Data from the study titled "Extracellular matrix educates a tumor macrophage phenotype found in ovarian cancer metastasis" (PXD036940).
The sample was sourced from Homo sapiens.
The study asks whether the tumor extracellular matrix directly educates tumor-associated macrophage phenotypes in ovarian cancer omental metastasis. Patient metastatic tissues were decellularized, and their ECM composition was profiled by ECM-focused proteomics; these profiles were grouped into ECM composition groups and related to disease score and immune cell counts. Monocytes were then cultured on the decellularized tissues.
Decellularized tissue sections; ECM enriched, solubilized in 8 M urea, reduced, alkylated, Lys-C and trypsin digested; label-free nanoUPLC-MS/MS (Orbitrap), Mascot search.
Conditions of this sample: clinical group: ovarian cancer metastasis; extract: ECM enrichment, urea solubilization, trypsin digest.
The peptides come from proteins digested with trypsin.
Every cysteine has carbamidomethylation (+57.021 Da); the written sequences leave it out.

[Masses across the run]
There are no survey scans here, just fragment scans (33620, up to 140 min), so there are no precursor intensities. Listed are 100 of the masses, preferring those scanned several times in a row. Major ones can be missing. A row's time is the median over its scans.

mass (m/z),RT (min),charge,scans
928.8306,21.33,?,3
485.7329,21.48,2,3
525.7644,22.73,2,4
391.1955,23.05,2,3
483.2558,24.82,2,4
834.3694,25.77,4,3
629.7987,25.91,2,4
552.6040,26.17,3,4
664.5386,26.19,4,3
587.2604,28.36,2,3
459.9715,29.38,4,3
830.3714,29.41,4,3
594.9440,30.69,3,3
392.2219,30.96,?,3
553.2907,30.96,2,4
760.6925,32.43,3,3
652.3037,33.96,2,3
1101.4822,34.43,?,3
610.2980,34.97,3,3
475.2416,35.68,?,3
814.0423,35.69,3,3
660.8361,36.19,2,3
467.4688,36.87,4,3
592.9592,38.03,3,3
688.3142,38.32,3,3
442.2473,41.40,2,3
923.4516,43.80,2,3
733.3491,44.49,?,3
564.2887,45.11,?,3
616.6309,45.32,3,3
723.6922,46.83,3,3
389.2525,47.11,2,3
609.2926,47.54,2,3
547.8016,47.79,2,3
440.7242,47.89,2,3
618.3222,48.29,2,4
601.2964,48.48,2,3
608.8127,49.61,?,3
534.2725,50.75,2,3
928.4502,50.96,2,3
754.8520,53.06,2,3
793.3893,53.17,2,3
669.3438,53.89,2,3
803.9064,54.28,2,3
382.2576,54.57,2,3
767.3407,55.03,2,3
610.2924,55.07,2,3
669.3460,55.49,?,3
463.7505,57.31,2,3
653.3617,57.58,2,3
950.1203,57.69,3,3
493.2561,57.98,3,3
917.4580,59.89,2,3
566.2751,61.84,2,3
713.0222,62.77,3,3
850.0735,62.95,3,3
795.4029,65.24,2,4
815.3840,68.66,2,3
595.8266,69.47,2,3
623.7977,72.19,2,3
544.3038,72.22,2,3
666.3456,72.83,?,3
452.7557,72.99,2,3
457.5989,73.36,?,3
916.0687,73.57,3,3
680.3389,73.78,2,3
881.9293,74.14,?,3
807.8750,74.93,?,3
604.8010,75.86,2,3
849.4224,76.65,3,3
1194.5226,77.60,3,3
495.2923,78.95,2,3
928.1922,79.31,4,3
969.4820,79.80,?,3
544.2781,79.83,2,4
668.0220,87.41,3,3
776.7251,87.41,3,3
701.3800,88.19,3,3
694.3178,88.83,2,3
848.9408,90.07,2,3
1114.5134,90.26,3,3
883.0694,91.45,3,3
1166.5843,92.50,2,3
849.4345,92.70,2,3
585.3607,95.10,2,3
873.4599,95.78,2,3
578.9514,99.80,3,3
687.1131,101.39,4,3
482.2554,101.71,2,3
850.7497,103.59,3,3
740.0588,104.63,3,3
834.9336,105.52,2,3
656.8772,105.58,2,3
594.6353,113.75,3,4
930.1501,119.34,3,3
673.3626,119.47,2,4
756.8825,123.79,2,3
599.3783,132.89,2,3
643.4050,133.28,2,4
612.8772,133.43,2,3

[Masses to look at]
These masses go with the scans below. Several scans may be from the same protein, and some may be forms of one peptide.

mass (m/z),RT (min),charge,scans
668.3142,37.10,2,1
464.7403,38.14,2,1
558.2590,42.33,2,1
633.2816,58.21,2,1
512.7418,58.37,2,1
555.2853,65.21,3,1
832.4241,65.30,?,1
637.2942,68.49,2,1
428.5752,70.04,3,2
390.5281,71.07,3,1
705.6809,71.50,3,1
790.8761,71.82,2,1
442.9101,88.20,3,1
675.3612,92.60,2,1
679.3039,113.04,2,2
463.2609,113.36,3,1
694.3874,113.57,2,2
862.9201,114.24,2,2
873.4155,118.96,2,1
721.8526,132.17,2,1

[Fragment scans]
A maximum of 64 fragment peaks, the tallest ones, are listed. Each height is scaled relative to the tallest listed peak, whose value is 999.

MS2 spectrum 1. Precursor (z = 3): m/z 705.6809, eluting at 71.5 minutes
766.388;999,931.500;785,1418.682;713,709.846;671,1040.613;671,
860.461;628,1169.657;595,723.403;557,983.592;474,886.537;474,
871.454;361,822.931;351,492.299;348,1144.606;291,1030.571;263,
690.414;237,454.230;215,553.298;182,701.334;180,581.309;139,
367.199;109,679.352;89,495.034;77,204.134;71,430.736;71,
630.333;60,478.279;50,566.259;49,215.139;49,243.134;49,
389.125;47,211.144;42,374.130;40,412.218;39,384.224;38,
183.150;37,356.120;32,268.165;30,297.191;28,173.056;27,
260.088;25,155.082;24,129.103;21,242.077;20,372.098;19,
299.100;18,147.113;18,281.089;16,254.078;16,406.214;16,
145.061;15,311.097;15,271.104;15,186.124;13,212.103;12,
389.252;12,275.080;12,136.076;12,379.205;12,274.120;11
Annotation: 147.113 [y1], 204.134 [y2], 367.199 [y3], 454.230 [y4], 553.298 [y5], 723.403 [y7], 860.461 [y8], 430.736 [y8^2], 931.500 [y9], 1030.571 [y10], 1144.606 [y11], 1418.682 [y13], 709.846 [y13^2], 766.388 [y14^2], 822.931 [y15^2], 871.454 [y16^2], 173.056 [b2], 260.088 [b3], 374.130 [b5], 129.103 [y1-H2O], 186.124 [y2-H2O], 701.334 [y13-NH3^2], 242.077 [b3-H2O], 299.100 [b4-H2O], 356.120 [b5-H2O], 566.259 [b7-H2O], 145.061 [a2], 155.082 [internal GP], 183.150 [internal PL-CO], 211.144 [internal PL], 212.103 [internal GGP], 268.165 [internal GPL], 274.120 [internal LC], 275.080 [internal CN], 389.125 [internal CNN], 136.076 [immonium Y]
Leading candidate: GDSGGPLLCNNVAHGIVSYGK - 99%
Source protein: Cathepsin G (CTSG, P08311)
Likely interfering peptide: LEEGPPVTTVLTR [z=2] - 243.134 [b2], 389.252 [y3], 690.414 [y6], 886.537 [y8], 983.592 [y9], 1040.613 [y10], 1169.657 [y11]

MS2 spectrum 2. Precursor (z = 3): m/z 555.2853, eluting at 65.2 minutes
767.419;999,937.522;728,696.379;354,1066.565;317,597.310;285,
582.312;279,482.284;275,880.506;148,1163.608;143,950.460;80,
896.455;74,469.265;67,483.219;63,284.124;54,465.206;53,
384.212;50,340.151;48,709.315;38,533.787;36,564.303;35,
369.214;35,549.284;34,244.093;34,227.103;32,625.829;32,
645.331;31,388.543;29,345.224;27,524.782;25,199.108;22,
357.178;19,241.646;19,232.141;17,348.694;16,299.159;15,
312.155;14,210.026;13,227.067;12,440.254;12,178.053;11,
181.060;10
Annotation: 232.141 [y2], 345.224 [y3], 482.284 [y4], 241.646 [y4^2], 597.310 [y5], 299.159 [y5^2], 696.379 [y6], 348.694 [y6^2], 767.419 [y7], 384.212 [y7^2], 880.506 [y8], 937.522 [y9], 469.265 [y9^2], 1066.565 [y10], 533.787 [y10^2], 1163.608 [y11], 582.312 [y11^2], 625.829 [y12^2], 244.093 [b2], 357.178 [b3], 524.782 [y10-H2O^2], 645.331 [y13-H2O^2], 227.067 [b2-NH3], 340.151 [b3-NH3], 483.219 [b5-H2O], 709.315 [b7-H2O], 950.460 [b10-H2O], 549.284 [prec-H2O^3], 199.108 [internal PE-CO], 227.103 [internal PE], 284.124 [internal PEG]
Leading candidate: QDLGSPEGIAVDHLGR - 99%
Source protein: Nidogen-1 (NID1, P14543)

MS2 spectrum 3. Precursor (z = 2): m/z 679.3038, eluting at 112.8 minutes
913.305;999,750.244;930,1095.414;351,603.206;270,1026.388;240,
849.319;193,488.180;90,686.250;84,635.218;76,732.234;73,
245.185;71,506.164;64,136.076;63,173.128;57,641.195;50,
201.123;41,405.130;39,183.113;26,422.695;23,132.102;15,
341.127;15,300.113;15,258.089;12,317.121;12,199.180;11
Annotation: 132.102 [y1], 245.185 [y2], 405.130 [b3], 635.218 [b5], 750.244 [b6], 913.305 [b7], 1026.388 [b8], 341.127 [b3-CH4SO], 732.234 [b6-H2O], 1095.414 [b9-H2O], 173.128 [internal LS-CO], 183.113 [internal LS-H2O], 201.123 [internal LS], 258.089 [internal PC], 488.180 [internal PCTE], 603.206 [internal PCTED], 136.076 [immonium Y]
Leading candidate: M[+15.9949]PCTEDYLSLI - 75%; or MP[+15.9949]CTEDYLSLI - 20%
Positional isomers that this scan does not fully resolve.
Source protein: Albumin (ALB, P02769, Bos taurus), a common contaminant

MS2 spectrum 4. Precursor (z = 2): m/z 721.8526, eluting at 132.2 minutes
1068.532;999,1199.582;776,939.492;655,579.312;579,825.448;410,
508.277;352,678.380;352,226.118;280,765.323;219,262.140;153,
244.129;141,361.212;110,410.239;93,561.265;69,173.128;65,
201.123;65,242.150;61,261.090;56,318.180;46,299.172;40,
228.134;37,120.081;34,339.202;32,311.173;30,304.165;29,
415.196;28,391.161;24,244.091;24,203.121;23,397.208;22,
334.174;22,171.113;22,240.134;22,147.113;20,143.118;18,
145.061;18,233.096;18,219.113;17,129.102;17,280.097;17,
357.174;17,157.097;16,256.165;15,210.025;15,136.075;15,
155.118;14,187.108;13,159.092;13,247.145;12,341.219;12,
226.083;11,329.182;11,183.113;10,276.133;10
Annotation: 147.113 [y1], 262.140 [y2], 361.212 [y3], 508.277 [y4], 579.312 [y5], 678.380 [y6], 825.448 [y7], 939.492 [y8], 1068.532 [y9], 1199.582 [y10], 145.061 [b1], 244.129 [b2], 765.323 [b6], 129.102 [y1-H2O], 226.118 [b2-H2O], 143.118 [internal VA-CO], 171.113 [internal VA], 219.113 [internal AF], 226.083 [internal EN-H2O], 233.096 [internal ME-CO], 244.091 [internal EN], 247.145 [internal FV], 261.090 [internal ME], 318.180 [internal FVA], 391.161 [internal ENF], 120.081 [immonium F]
Leading candidate: [+43.0058]-TVMENFVAFVDK - 85%
Source protein: Albumin (ALB, P02769, Bos taurus), a common contaminant

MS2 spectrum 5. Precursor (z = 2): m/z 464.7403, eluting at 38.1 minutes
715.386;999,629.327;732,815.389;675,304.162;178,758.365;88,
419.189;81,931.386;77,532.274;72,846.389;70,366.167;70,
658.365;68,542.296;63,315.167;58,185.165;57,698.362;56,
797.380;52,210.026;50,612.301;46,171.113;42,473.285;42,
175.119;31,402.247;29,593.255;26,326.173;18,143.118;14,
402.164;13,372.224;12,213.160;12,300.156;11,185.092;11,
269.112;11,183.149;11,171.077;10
Annotation: 175.119 [y1], 304.162 [y2], 419.189 [y3], 532.274 [y4], 629.327 [y5], 315.167 [y5^2], 758.365 [y6], 815.389 [y7], 171.113 [b2], 300.156 [b3], 402.164 [y3-NH3], 612.301 [y5-NH3], 797.380 [y7-H2O], 143.118 [a2], 326.173 [internal PID]
Leading candidate: IGEPIDER - 99%
Source protein: ATP synthase F(1) complex subunit beta, mitochondrial (ATP5F1B, P06576)

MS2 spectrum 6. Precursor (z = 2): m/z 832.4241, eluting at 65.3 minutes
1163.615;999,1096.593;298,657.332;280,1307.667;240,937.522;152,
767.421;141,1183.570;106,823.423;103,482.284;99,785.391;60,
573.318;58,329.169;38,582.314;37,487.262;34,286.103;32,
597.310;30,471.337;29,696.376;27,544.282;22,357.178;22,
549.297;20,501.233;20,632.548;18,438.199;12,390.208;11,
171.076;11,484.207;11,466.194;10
Same neutral mass as scan 2, at another charge and at about the same time. The peaks in common include scan 2's b3, y4, y5, y6, y7, y9, y11 and y11^2.
Annotation: 482.284 [y4], 597.310 [y5], 696.376 [y6], 767.421 [y7], 937.522 [y9], 1163.615 [y11], 582.314 [y11^2], 1307.667 [y13], 357.178 [b3], 501.233 [b5], 484.207 [b5-NH3], 823.423 [prec-H2O^2]
Leading candidate: QDLGSPEGIAVDHLGR - 90%
Source protein: Nidogen-1 (NID1, P14543)

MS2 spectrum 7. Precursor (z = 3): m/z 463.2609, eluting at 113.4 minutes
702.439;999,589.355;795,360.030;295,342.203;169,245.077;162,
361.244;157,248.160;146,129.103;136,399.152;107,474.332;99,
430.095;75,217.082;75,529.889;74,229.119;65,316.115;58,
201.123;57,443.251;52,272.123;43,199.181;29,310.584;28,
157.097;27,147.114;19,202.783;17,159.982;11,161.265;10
Annotation: 147.114 [y1], 248.160 [y2], 361.244 [y3], 474.332 [y4], 589.355 [y5], 702.439 [y6], 157.097 [b2], 272.123 [b3], 129.103 [a2], 201.123 [internal ID-CO], 217.082 [internal DE-CO], 229.119 [internal ID], 245.077 [internal DE], 316.115 [internal DEA], 342.203 [internal IID], 443.251 [internal TIID]
Leading candidate: GVDEATIIDILTK - 99%
Source protein: Annexin A1 (ANXA1, P04083)

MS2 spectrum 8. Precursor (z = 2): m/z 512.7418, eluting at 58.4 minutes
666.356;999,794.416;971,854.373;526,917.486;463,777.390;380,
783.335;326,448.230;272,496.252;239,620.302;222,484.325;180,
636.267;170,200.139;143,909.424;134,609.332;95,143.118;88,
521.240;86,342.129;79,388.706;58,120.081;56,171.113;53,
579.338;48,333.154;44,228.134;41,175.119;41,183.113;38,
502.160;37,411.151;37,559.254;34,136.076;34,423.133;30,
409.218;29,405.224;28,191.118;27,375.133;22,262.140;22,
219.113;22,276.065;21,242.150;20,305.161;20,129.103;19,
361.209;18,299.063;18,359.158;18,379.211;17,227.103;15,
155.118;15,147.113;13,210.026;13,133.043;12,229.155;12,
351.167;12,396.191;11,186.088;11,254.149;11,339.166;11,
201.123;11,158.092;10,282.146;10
Annotation: 147.113 [y1], 262.140 [y2], 361.209 [y3], 521.240 [y4], 636.267 [y5], 783.335 [y6], 854.373 [y7], 171.113 [b2], 242.150 [b3], 129.103 [y1-H2O], 143.118 [a2], 375.133 [internal DCV], 423.133 [internal FDC], 120.081 [immonium F], 133.043 [immonium C(cam)]
Leading candidate: GLAFDCVDK - 99%
Source protein: Nidogen-1 (NID1, P14543)

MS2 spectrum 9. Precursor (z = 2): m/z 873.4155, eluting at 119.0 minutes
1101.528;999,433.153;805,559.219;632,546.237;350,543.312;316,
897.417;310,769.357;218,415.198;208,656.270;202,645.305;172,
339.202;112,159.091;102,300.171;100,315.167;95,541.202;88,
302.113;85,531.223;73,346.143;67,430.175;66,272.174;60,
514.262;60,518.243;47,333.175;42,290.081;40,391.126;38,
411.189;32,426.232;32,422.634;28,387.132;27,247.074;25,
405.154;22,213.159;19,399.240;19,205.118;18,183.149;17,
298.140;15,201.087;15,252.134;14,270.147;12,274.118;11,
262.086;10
Annotation: 205.118 [y2], 333.175 [y3], 543.312 [y5], 1101.528 [y10], 247.074 [b2], 433.153 [b3], 546.237 [b4], 645.305 [b5], 315.167 [y3-H2O], 405.154 [a3], 518.243 [a4], 213.159 [internal LV], 252.134 [internal PAT-H2O], 262.086 [internal TC], 270.147 [internal PAT], 272.174 [internal WL-CO], 274.118 [internal DW-CO], 290.081 [internal CE], 300.171 [internal WL], 302.113 [internal DW], 339.202 [internal PIQ], 387.132 [internal CEP], 391.126 [internal TCE], 399.240 [internal WLV], 415.198 [internal DWL], 426.232 [internal PIQS], 430.175 [internal PATC], 514.262 [internal DWLV], 559.219 [internal PATCE], 656.270 [internal PATCEP], 159.091 [immonium W]
Leading candidate: MDWLVPATCEPIQSV - 99%
Source protein: Vitronectin (VTN, P04004)

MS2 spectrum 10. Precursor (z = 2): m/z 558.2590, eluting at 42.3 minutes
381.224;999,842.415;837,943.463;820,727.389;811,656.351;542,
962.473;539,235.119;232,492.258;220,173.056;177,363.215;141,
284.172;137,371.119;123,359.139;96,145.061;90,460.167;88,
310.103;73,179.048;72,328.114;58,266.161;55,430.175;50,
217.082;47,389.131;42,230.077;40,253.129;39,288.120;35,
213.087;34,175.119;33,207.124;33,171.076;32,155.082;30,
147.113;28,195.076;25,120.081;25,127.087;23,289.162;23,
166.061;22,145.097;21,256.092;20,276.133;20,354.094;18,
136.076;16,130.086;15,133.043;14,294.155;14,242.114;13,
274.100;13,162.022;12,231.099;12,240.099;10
Annotation: 147.113 [y1], 284.172 [y2], 381.224 [y3], 656.351 [y5], 727.389 [y6], 842.415 [y7], 943.463 [y8], 173.056 [b1], 274.100 [b2], 389.131 [b3], 460.167 [b4], 130.086 [y1-NH3], 266.161 [y2-H2O], 363.215 [y3-H2O], 492.258 [y4-NH3], 256.092 [b2-H2O], 371.119 [b3-H2O], 145.061 [a1], 207.124 [internal PH-CO], 217.082 [internal TD], 235.119 [internal PH], 276.133 [internal FQ], 288.120 [internal TDA], 120.081 [immonium F]
Leading candidate: [+43.0058]-ETDAFQPHK - 90%
Source protein: Nidogen-1 (NID1, P14543)

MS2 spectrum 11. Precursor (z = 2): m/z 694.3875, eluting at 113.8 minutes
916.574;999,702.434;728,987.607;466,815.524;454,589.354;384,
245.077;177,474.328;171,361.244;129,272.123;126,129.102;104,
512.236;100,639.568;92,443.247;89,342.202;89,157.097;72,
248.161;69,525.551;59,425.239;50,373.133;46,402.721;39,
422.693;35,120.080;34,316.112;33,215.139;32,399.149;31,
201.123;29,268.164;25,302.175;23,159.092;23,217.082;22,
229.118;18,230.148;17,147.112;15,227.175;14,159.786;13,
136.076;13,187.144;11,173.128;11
Same neutral mass as scan 7, in a different charge state and at about the same time. Recurring here: scan 7's b2, b3, y1, y2, y3, y4, y5 and y6.
Annotation: 147.112 [y1], 248.161 [y2], 361.244 [y3], 474.328 [y4], 589.354 [y5], 702.434 [y6], 815.524 [y7], 916.574 [y8], 987.607 [y9], 157.097 [b2], 272.123 [b3], 230.148 [y2-H2O], 129.102 [a2], 187.144 [internal TI-CO], 201.123 [internal ID-CO], 215.139 [internal TI], 217.082 [internal DE-CO], 227.175 [internal II], 229.118 [internal ID], 245.077 [internal DE], 316.112 [internal DEA], 342.202 [internal IID], 443.247 [internal TIID]
Leading candidate: GVDEATIIDILTK - 99%
Source protein: Annexin A1 (ANXA1, P04083)

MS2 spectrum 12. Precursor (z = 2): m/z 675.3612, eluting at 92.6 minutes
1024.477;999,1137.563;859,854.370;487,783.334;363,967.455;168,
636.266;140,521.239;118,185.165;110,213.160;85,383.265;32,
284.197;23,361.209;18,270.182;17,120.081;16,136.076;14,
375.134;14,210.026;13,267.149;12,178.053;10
Relative to scan 8, the neutral mass is about 325.24 Da heavier. The peaks in common include scan 8's y3, y4, y5, y6 and y7.
Annotation: 361.209 [y3], 521.239 [y4], 636.266 [y5], 783.334 [y6], 854.370 [y7], 967.455 [y8], 1024.477 [y9], 1137.563 [y10], 213.160 [b2], 383.265 [b4], 185.165 [a2], 284.197 [internal IIG], 375.134 [internal DCV], 120.081 [immonium F]
Leading candidate: VIIGLAFDCVDK - 99%
Source protein: Nidogen-1 (NID1, P14543)

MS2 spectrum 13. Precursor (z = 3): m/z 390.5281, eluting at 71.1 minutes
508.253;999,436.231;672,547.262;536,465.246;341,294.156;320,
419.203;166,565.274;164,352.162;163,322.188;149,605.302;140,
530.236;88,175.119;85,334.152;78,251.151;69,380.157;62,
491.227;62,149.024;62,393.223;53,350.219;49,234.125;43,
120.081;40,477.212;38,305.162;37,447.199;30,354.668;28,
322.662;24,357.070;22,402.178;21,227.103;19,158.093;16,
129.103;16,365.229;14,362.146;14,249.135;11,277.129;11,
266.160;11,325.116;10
Annotation: 175.119 [y1], 322.188 [y2], 436.231 [y3], 565.274 [y4], 294.156 [b2], 393.223 [b3], 508.253 [b4], 605.302 [b5], 158.093 [y1-NH3], 305.162 [y2-NH3], 419.203 [y3-NH3], 547.262 [y4-H2O], 322.662 [y5-H2O^2], 129.103 [a1], 266.160 [a2], 365.229 [a3], 227.103 [internal PE], 352.162 [internal HVD], 120.081 [immonium F]
Leading candidate: [+43.0058]-LHVDPENFR - 85%
Source protein: Hemoglobin subunit beta (HBB, P68871) (or a close relative)

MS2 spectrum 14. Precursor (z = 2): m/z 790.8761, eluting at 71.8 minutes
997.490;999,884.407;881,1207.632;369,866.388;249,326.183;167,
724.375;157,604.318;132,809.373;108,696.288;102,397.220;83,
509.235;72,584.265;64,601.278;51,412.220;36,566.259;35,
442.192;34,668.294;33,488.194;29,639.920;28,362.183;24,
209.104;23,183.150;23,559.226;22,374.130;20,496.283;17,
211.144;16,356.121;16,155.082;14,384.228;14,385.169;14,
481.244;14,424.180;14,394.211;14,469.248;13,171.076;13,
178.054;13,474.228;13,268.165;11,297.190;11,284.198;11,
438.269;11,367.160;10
Against scan 1, this peptide measures about 534.28 Da lighter. The peaks in common include that scan's b5. Moved by the same mass, divided by the ion's charge: scan 1's y8 to 326.183 (y3 here), y9 to 397.220 (y4 here), y13 to 884.407 (y8 here), y16^2 to 604.318 (y11^2 here).
Annotation: 326.183 [y3], 397.220 [y4], 724.375 [y7], 884.407 [y8], 997.490 [y9], 1207.632 [y11], 604.318 [y11^2], 374.130 [b5], 584.265 [b7], 356.121 [b5-H2O], 566.259 [b7-H2O], 155.082 [internal GP], 183.150 [internal PL-CO], 209.104 [internal AH], 211.144 [internal PL], 268.165 [internal GPL], 488.194 [internal CNNV]
Leading candidate: GDSGGPLLCNNVAHGI - 90%
Source protein: Cathepsin G (CTSG, P08311)

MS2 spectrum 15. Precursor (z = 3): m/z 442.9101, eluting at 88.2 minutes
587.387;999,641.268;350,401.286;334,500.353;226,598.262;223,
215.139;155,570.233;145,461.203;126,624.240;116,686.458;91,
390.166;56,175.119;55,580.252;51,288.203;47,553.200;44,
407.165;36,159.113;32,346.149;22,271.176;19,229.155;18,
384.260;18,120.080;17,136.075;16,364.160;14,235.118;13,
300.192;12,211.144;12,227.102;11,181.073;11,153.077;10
Annotation: 175.119 [y1], 288.203 [y2], 401.286 [y3], 500.353 [y4], 587.387 [y5], 686.458 [y6], 181.073 [b1], 407.165 [b3], 570.233 [b4], 641.268 [b5], 271.176 [y2-NH3], 384.260 [y3-NH3], 153.077 [a1], 227.102 [internal PE], 300.192 [internal SVL], 390.166 [internal PEY], 461.203 [internal PEYA], 136.075 [immonium Y]
Leading candidate: [+43.0058]-HPEYAVSVLLR - 70%
Source protein: Albumin (ALB, P02769, Bos taurus), a common contaminant, if the peptide is right

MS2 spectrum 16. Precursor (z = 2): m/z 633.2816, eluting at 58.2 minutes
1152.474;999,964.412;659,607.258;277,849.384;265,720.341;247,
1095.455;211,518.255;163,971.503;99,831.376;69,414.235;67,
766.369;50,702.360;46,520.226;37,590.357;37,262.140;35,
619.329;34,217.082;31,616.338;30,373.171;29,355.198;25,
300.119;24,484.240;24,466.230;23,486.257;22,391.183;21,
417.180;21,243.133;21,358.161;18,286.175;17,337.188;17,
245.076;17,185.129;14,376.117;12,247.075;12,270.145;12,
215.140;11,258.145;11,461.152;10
Annotation: 262.140 [y2], 391.183 [y3], 520.226 [y4], 607.258 [y5], 720.341 [y6], 849.384 [y7], 964.412 [y8], 1095.455 [y9], 1152.474 [y10], 417.180 [b4], 373.171 [y3-H2O], 831.376 [y7-H2O], 215.140 [internal EL-CO], 217.082 [internal SE], 243.133 [internal EL], 245.076 [internal DE], 247.075 [internal MD], 358.161 [internal DEL], 376.117 [internal MDE], 461.152 [internal SEED]
Leading candidate: LGMDELSEEDK - 99%
Source protein: ATP synthase F(1) complex subunit beta, mitochondrial (ATP5F1B, P06576)

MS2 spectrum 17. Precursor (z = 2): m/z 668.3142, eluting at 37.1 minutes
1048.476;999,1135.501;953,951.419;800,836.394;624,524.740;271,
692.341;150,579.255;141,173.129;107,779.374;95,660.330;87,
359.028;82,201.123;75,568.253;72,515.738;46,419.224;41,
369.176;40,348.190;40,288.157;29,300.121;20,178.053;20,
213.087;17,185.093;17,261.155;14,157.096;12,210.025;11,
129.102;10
Annotation: 261.155 [y3], 348.190 [y4], 419.224 [y5], 579.255 [y6], 692.341 [y7], 779.374 [y8], 836.394 [y9], 951.419 [y10], 1048.476 [y11], 524.740 [y11^2], 1135.501 [y12], 568.253 [y12^2], 201.123 [b2], 288.157 [b3], 129.102 [y1-H2O], 515.738 [y11-H2O^2], 173.129 [a2], 157.096 [internal SP-CO], 185.093 [internal SP], 213.087 [internal PD], 300.121 [internal SPD]
Leading candidate: TVSPDGSLCASGGK - 99%
Source protein: Small ribosomal subunit protein RACK1 (RACK1, P63244)

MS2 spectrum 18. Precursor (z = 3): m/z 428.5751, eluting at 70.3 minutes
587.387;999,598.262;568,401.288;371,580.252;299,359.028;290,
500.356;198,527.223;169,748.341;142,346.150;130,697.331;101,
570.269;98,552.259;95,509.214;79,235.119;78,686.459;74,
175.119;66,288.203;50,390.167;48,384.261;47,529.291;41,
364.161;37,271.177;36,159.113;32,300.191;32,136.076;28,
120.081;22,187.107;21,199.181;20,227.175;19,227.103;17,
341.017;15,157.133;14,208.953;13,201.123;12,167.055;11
Annotation: 175.119 [y1], 288.203 [y2], 401.288 [y3], 500.356 [y4], 587.387 [y5], 686.459 [y6], 235.119 [b2], 364.161 [b3], 527.223 [b4], 598.262 [b5], 697.331 [b6], 271.177 [y2-NH3], 384.261 [y3-NH3], 346.150 [b3-H2O], 509.214 [b4-H2O], 580.252 [b5-H2O], 570.269 [a5], 159.113 [internal VS-CO], 187.107 [internal VS], 199.181 [internal LL-CO], 227.103 [internal PE], 227.175 [internal LL], 300.191 [internal SVL], 390.167 [internal PEY], 136.076 [immonium Y]
Leading candidate: HPEYAVSVLLR - 99%
Source protein: Albumin (ALB, P02769, Bos taurus), a common contaminant

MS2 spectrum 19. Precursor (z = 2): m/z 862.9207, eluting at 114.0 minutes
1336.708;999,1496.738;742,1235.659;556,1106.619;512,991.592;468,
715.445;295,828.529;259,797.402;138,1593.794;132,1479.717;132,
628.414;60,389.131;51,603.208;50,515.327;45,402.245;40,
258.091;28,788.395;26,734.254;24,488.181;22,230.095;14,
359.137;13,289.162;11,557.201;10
Annotation: 289.162 [y2], 402.245 [y3], 515.327 [y4], 628.414 [y5], 715.445 [y6], 828.529 [y7], 991.592 [y8], 1106.619 [y9], 1235.659 [y10], 1336.708 [y11], 1496.738 [y12], 1593.794 [y13], 797.402 [y13^2], 389.131 [b3], 734.254 [b6], 1479.717 [y12-NH3], 788.395 [y13-H2O^2], 230.095 [internal PC-CO], 258.091 [internal PC], 359.137 [internal PCT], 488.181 [internal PCTE], 603.208 [internal PCTED]
Leading candidate: MPCTEDYLSLILNR - 99%
Source protein: Albumin (ALB, P02769, Bos taurus), a common contaminant

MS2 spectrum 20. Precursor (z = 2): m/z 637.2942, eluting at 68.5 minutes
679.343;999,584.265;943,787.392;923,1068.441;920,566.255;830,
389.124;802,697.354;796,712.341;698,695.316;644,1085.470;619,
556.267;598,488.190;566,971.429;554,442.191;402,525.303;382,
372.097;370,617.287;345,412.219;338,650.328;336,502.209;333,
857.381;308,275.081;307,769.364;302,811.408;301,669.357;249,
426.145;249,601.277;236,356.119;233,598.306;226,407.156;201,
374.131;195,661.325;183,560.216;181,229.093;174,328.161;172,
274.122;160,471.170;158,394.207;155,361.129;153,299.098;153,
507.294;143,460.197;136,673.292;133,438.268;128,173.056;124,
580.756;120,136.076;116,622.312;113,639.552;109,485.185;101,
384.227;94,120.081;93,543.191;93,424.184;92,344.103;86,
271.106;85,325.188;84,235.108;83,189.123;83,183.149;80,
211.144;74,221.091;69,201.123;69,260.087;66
Against scan 1, this peptide measures about 841.45 Da lighter. Shared peaks include that scan's b2, b3 and b5. Shifted by that mass: that scan's y10 to 189.123 (y2 here).
Annotation: 189.123 [y2], 173.056 [b2], 260.087 [b3], 374.131 [b5], 584.265 [b7], 697.354 [b8], 857.381 [b9], 971.429 [b10], 1085.470 [b11], 560.216 [y5-NH3], 673.292 [y6-NH3], 299.098 [b4-H2O], 356.119 [b5-H2O], 566.255 [b7-H2O], 679.343 [b8-H2O], 1068.441 [b11-NH3], 669.357 [a8], 325.188 [internal GGPL], 328.161 [internal NNV], 389.124 [internal CNN], 488.190 [internal CNNV], 502.209 [internal LCNN], 598.306 [internal PLLCN], 712.341 [internal PLLCNN]
Leading candidate: GDSGGPLLCNNVA - 99%
Source protein: Cathepsin G (CTSG, P08311)

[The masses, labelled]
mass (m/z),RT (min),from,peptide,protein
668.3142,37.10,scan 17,TVSPDGSLCASGGK,RACK1
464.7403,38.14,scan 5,IGEPIDER,ATP5F1B
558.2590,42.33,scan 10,[+43.0058]-ETDAFQPHK,NID1
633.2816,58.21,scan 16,LGMDELSEEDK,ATP5F1B
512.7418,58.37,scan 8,GLAFDCVDK,NID1
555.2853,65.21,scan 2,QDLGSPEGIAVDHLGR,NID1
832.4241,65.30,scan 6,QDLGSPEGIAVDHLGR,NID1
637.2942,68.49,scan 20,GDSGGPLLCNNVA,CTSG
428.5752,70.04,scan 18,HPEYAVSVLLR,"ALB of Bos taurus, a contaminant"
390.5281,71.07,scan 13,[+43.0058]-LHVDPENFR,HBB (or a close relative)
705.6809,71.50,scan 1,GDSGGPLLCNNVAHGIVSYGK,CTSG
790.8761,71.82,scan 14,GDSGGPLLCNNVAHGI,CTSG
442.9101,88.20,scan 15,[+43.0058]-HPEYAVSVLLR (uncertain),"ALB of Bos taurus, a contaminant, if the peptide is right"
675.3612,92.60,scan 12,VIIGLAFDCVDK,NID1
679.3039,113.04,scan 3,M[+15.9949]PCTEDYLSLI (site uncertain),"ALB of Bos taurus, a contaminant"
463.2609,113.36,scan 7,GVDEATIIDILTK,ANXA1
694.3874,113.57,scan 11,GVDEATIIDILTK,ANXA1
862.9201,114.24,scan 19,MPCTEDYLSLILNR,"ALB of Bos taurus, a contaminant"
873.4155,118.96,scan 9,MDWLVPATCEPIQSV,VTN
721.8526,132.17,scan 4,[+43.0058]-TVMENFVAFVDK,"ALB of Bos taurus, a contaminant"

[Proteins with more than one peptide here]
- Scans 1, 14 and 20: 3 peptides of Cathepsin G (CTSG, P08311). These scans cover residues 199-219 of its 255 residues.
- Scans 2, 6, 8, 10 and 12: 4 peptides of Nidogen-1 (NID1, P14543). These scans cover residues 979-990, 1018-1033 and 1183-1191 of its 1247 residues.
- Scans 3, 4, 18 and 19: 4 peptides of Albumin (ALB, P02769, Bos taurus), a common contaminant. These scans cover residues 361-371, 469-482 and 569-580 of its 607 residues. Scan 15 may belong here too.
- Scans 5 and 16: 2 peptides of ATP synthase F(1) complex subunit beta, mitochondrial (ATP5F1B, P06576). These scans cover residues 148-155 and 441-451 of its 529 residues.